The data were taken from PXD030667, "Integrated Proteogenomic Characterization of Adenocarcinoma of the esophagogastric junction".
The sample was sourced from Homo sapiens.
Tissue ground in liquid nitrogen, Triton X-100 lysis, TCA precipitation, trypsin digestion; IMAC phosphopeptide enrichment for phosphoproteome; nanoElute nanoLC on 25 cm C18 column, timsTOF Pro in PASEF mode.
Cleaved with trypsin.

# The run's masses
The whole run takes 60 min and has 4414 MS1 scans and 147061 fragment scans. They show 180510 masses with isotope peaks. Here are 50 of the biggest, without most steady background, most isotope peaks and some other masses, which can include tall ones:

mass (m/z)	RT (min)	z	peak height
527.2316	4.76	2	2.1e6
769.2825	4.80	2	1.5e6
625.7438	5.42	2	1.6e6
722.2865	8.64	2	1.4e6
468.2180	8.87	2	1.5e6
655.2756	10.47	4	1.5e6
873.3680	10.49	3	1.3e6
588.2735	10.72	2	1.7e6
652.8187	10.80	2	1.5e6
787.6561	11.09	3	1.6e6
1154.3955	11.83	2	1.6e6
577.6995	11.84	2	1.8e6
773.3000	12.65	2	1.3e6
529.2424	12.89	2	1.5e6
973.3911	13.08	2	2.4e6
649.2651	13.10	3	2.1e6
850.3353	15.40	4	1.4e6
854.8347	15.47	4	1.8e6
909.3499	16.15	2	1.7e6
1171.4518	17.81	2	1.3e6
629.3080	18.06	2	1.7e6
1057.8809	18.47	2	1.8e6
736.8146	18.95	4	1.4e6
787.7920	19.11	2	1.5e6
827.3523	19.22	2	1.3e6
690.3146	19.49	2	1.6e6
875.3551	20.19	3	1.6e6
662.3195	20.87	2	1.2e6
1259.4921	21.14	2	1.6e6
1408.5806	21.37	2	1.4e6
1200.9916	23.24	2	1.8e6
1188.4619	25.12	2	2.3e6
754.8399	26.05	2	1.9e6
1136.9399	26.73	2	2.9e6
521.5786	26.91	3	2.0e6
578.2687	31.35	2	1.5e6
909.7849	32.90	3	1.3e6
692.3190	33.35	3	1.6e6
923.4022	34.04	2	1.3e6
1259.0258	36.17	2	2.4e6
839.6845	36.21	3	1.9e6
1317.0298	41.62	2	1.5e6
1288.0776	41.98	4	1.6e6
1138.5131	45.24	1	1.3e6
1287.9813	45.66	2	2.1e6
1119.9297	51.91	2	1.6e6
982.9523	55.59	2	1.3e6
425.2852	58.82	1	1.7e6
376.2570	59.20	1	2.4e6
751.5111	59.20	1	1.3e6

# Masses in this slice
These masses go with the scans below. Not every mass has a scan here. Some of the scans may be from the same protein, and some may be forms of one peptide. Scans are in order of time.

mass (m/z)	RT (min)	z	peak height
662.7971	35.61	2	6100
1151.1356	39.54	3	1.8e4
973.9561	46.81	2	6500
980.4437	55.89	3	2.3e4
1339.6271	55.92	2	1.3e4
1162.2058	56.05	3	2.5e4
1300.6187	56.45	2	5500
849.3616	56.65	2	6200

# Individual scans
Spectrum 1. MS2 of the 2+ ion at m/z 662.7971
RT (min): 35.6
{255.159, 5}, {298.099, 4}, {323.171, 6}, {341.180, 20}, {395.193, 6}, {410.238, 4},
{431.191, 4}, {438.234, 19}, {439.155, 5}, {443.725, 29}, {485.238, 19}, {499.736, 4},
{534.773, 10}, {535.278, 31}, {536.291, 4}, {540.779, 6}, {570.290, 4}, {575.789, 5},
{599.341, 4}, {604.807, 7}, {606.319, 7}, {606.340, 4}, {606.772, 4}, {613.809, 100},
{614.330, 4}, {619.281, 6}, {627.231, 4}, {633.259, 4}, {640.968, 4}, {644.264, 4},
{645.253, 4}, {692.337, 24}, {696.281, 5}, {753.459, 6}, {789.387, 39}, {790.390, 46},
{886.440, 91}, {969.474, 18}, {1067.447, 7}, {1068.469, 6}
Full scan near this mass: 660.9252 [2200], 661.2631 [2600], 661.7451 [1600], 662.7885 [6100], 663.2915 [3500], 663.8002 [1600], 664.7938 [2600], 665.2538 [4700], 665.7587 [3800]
Peptide: SAVT[Phospho]PPPDAFSR (near certain)
Protein: Synaptopodin-2 (SYNPO2, Q9UMS6)
Annotated peaks: precursor-H3PO4(2+) 613.809, y8 886.440, y7 789.387, b6-H3PO4 535.278, y8(2+) 443.725, y6 692.337, b4-H3PO4 341.180, y9-H3PO4(2+) 485.238, b5-H3PO4 438.234, y9-H3PO4 969.474, y10-H3PO4(2+) 534.773, y9 1067.447, y11(2+) 619.281, y7(2+) 395.193, b4 439.155, y11-H3PO4(2+) 570.290, PDAF internal 431.191, b6 633.259

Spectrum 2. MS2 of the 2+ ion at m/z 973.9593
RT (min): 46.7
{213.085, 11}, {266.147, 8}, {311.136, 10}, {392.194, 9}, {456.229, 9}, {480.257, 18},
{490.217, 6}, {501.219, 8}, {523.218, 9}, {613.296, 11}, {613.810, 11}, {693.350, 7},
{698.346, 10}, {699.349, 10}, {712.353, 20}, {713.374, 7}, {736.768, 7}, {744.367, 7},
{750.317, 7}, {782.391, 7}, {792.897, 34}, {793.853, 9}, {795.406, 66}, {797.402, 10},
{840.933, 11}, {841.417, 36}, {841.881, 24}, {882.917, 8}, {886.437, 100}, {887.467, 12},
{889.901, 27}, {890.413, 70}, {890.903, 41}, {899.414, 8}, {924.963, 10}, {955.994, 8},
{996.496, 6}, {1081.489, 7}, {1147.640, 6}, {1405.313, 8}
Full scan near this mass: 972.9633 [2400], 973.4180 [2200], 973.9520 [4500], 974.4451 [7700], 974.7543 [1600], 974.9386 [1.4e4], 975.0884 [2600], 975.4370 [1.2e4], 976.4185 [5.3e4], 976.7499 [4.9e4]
Peptide: PAPPPYS[Phospho]AVTPPPDAFSR (long shot) / PAPPPYSAVT[Phospho]PPPDAFSR (long shot)
Protein: Synaptopodin-2 (SYNPO2, Q9UMS6), if the peptide is right
Annotated peaks, assuming the first: y8 886.437, y16(2+) 889.901, y4 480.257, y16-H3PO4(2+) 840.933, y12-H3PO4(2+) 613.810, precursor-H3PO4(2+) 924.963, y3-NH3 392.194, b3 266.147

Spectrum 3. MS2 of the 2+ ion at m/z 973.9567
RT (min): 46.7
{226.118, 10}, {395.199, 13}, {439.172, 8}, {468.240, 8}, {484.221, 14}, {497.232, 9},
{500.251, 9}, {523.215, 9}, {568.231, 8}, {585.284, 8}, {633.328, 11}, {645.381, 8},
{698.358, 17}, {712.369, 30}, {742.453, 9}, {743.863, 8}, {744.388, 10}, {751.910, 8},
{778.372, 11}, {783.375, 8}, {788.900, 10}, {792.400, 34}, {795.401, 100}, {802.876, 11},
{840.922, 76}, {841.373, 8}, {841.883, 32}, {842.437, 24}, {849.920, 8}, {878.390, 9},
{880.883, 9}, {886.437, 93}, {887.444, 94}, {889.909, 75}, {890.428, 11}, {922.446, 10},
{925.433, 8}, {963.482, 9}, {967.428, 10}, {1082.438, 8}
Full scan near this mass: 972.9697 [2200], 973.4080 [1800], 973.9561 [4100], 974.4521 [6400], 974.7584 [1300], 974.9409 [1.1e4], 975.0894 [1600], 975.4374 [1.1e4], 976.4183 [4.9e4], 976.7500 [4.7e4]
Peptide: PAPPPYS[Phospho]AVTPPPDAFSR (toss-up) / PAPPPYSAVT[Phospho]PPPDAFSR (long shot)
Protein: Synaptopodin-2 (SYNPO2, Q9UMS6)
Annotated peaks, assuming the first: y8 iso1 887.444, y8 886.437, y16-H3PO4(2+) 840.922, y16(2+) 889.909, y15-H3PO4(2+) 792.400, b10-H3PO4 963.482, y14-H3PO4(2+) 743.863, y17(2+) 925.433, y15(2+) 841.373

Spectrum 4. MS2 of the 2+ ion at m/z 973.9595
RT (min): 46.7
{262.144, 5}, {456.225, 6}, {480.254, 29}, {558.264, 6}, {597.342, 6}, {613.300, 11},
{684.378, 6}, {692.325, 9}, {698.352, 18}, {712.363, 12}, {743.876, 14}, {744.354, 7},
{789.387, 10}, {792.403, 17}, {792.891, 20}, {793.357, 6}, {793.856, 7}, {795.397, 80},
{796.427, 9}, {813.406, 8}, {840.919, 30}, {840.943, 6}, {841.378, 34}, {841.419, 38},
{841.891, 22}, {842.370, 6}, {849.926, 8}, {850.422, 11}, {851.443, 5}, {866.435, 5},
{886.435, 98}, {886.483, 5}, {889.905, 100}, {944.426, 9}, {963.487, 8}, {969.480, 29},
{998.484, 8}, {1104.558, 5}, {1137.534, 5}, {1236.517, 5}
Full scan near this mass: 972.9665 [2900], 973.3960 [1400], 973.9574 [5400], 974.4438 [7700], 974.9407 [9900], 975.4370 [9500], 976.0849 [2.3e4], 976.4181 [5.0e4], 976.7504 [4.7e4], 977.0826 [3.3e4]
Compared with scan 1, the neutral mass is about 622.32 Da heavier. The peaks in common include that scan's y6, y7 and y8.
Peptide: PAPPPYSAVT[Phospho]PPPDAFSR (likely) / PAPPPYS[Phospho]AVTPPPDAFSR (long shot)
Protein: Synaptopodin-2 (SYNPO2, Q9UMS6)
Annotated peaks, assuming the first: y16(2+) 889.905, y8 886.435, y16-H3PO4(2+) iso1 841.419, y15(2+) 841.378, y16-H3PO4(2+) 840.919, y9-H3PO4 969.480, y4 480.254, y7 789.387, y6 692.325, b10-H3PO4 963.487

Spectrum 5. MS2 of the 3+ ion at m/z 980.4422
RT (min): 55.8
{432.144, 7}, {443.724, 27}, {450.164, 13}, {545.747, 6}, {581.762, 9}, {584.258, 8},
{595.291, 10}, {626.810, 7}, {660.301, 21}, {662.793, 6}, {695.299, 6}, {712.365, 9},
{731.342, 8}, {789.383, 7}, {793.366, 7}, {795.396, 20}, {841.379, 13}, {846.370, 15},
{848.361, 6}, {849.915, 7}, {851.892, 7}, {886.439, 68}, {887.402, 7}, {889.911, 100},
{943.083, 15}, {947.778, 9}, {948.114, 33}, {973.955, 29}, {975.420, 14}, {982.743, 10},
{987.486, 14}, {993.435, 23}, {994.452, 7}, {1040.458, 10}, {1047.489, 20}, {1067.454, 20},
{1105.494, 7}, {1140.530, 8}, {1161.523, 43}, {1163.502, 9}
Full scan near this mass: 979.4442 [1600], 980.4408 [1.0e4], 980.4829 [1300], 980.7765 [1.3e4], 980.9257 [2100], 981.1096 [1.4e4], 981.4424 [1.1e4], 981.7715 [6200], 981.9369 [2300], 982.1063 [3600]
Peptide: NM[Oxidation]TSPIADFPAPPPYSAVT[Phospho]PPPDAFSR (toss-up) / NM[Oxidation]TSPIADFPAPPPY[Phospho]SAVTPPPDAFSR (toss-up) / NM[Oxidation]TSPIADFPAPPPYS[Phospho]AVTPPPDAFSR (long shot)
Protein: Synaptopodin-2 (SYNPO2, Q9UMS6)
Annotated peaks, assuming the first: y16(2+) 889.911, y8 886.439, b11 1161.523, y18(2+) 973.955, y8(2+) 443.724, b9 993.435, b6 660.301, y9 1067.454, y19(2+) 1047.489, b8 846.370, b9-H2O 975.420, b4 450.164, y15(2+) 841.379, y5 595.291, precursor-H3PO4(3+) 947.778, b7 731.342, y21(2+) 1140.530, y7 789.383, y12(2+) 662.793

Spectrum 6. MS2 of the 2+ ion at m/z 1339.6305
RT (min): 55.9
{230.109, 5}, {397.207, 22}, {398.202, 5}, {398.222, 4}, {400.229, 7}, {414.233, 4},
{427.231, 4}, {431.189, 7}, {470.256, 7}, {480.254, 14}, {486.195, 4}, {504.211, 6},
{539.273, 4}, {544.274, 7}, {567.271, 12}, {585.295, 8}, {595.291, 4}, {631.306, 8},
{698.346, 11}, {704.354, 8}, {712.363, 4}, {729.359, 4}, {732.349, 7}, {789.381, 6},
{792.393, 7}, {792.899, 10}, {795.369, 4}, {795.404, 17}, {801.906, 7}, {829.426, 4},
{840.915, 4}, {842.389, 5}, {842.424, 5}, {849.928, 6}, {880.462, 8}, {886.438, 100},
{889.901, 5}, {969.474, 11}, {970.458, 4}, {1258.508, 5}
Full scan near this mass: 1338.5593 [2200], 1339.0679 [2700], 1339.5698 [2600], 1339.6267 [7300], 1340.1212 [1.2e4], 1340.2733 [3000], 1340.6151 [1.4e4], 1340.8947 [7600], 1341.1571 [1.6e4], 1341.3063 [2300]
Peptide: TSPIADFPAPPPYSAVT[Phospho]PPPDAFSR (likely) / TSPIADFPAPPPYS[Phospho]AVTPPPDAFSR (long shot)
Protein: Synaptopodin-2 (SYNPO2, Q9UMS6)
Annotated peaks, assuming the first: y8 886.438, PIAD internal 397.207, y4 480.254, b6-H2O 567.271, y9-H3PO4 969.474, y15-H3PO4(2+) iso1 792.899, a7 704.354, b6 585.295, b5 470.256, y15-H3PO4(2+) 792.393, PIADF internal 544.274, b7 732.349, ADFP internal 431.189, y7 789.381, y16(2+) 889.901, y5 595.291, y16-H3PO4(2+) 840.915

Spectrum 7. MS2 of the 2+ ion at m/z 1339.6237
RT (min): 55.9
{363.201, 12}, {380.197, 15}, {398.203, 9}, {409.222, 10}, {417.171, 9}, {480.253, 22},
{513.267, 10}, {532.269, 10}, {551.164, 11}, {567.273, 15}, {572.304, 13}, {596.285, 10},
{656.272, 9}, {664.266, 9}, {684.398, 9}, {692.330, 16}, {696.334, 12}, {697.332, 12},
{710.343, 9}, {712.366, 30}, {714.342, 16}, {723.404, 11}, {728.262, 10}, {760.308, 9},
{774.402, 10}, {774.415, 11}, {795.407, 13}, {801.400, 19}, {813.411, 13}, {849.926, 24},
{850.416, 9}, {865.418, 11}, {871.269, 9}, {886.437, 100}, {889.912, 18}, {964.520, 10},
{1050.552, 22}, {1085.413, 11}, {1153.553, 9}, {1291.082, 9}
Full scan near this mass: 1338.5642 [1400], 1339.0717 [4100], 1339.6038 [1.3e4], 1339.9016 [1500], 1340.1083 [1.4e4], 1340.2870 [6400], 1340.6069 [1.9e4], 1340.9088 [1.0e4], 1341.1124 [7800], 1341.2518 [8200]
Peptide: TS[Phospho]PIADFPAPPPYSAVTPPPDAFSR (likely) / T[Phospho]SPIADFPAPPPYSAVTPPPDAFSR (long shot) / TSPIADFPAPPPYSAVT[Phospho]PPPDAFSR (long shot)
Protein: Synaptopodin-2 (SYNPO2, Q9UMS6)
Annotated peaks, assuming the first: y8 886.437, y16(2+) 849.926, y4 480.253, y15(2+) 801.400, y6 692.330, b7-H3PO4 714.342, b6-H3PO4 567.273, PAPP internal 363.201, y3 409.222

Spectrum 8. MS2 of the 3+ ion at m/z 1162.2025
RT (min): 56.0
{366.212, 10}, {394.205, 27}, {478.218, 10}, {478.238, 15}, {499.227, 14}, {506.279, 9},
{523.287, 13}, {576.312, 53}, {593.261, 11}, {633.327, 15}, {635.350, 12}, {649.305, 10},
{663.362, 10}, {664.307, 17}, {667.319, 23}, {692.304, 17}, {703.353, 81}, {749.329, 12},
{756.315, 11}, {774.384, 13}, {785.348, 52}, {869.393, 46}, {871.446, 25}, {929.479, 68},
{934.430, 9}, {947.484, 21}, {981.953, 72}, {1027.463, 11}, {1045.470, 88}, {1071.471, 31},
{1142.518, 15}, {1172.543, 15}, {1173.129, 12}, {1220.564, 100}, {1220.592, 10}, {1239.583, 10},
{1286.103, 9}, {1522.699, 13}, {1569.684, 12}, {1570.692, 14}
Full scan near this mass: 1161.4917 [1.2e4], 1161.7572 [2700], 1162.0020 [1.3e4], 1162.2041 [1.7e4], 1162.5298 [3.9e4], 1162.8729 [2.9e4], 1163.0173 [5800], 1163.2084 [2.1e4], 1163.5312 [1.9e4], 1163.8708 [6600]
Peptide: GVSS[Phospho]PIAGPAQPPPWPQPAPWSQPAFYDSSER (likely) / GVS[Phospho]SPIAGPAQPPPWPQPAPWSQPAFYDSSER (long shot)
Protein: Synaptopodin-2 (SYNPO2, Q9UMS6)
Annotated peaks, assuming the first: y21(2+) 1220.564, b11 1045.470, PPPWPQ internal 703.353, y17(2+) 981.953, y13(2+) 785.348, y15(2+) 869.393, y9 1071.471, PAQP internal 394.205, PAPWSQ internal 667.319, b11-H3PO4 947.484, a7 664.307, b7 692.304, b12 1142.518, PWSQ internal 499.227, y13 iso1 1570.692, b15 1522.699, b6-H3PO4 523.287, y13 1569.684, b8 749.329, y6 756.315, b11-H2O 1027.463, y5 593.261, y4 478.218, b13 1239.583

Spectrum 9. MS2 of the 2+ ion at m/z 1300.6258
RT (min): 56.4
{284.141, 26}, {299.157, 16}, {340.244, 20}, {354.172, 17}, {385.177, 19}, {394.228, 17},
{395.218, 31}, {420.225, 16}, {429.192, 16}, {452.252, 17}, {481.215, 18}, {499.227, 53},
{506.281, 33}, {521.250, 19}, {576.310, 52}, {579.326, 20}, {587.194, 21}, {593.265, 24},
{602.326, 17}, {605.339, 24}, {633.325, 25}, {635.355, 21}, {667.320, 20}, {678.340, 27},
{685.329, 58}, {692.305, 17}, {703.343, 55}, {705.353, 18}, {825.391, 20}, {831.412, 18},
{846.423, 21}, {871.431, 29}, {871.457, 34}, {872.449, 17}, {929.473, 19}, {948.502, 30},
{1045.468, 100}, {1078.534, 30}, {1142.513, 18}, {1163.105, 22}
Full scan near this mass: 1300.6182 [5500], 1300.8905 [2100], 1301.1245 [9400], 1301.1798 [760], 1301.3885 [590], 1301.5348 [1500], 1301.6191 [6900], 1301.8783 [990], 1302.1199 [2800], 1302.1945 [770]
Peptide: RPAEDQRPAGMLPNKT[Phospho]PRGSWR (long shot) / GVSS[Phospho]PIAGPAQPPPWPQPAPWSQPA (long shot)
Annotated peaks, assuming the first: b10 1078.534

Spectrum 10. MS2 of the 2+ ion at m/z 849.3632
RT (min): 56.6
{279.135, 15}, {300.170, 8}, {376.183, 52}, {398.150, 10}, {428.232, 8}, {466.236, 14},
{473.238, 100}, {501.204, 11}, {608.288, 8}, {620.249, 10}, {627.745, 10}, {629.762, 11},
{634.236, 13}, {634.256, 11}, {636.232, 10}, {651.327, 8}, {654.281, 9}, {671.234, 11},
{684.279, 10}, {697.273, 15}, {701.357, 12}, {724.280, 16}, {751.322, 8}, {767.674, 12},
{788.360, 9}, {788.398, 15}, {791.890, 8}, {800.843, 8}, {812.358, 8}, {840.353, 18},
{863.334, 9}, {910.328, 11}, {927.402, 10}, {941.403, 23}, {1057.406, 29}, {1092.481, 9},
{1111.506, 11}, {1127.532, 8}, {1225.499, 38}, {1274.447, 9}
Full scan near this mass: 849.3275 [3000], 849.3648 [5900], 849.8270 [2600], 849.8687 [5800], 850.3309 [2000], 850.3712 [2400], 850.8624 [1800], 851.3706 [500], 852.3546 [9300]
Peptide: NMTS[Phospho]PIADFPAPPPY (likely) / NMT[Phospho]SPIADFPAPPPY (long shot)
Protein: Synaptopodin-2 (SYNPO2, Q9UMS6)
Annotated peaks, assuming the first: y4 473.238, y3 376.183, b11 1225.499, b9 1057.406, precursor-H2O(2+) 840.353, b6 724.280, y2 279.135, y7 788.398, b8 910.328, b8-H3PO4 812.358, b11-H3PO4 1127.532

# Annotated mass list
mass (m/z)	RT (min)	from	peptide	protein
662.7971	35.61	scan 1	SAVT[Phospho]PPPDAFSR	SYNPO2
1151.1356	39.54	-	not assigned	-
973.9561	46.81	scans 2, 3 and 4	PAPPPYSAVT[Phospho]PPPDAFSR (site uncertain)	SYNPO2
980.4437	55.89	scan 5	NM[Oxidation]TSPIADFPAPPPYSAVT[Phospho]PPPDAFSR (site uncertain)	SYNPO2
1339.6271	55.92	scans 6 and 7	TSPIADFPAPPPYSAVT[Phospho]PPPDAFSR (site uncertain)	SYNPO2
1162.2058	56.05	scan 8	GVSS[Phospho]PIAGPAQPPPWPQPAPWSQPAFYDSSER (site uncertain)	SYNPO2
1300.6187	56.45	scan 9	RPAEDQRPAGMLPNKT[Phospho]PRGSWR (only a guess)	-
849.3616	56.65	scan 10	NMTS[Phospho]PIADFPAPPPY (site uncertain)	SYNPO2

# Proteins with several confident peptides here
- Scans 1, 3, 4, 5, 6, 7, 8 and 10: 6 peptides of Synaptopodin-2 (SYNPO2, Q9UMS6). These scans cover residues 608-666 of its 1093 residues. Scan 2 may belong here too.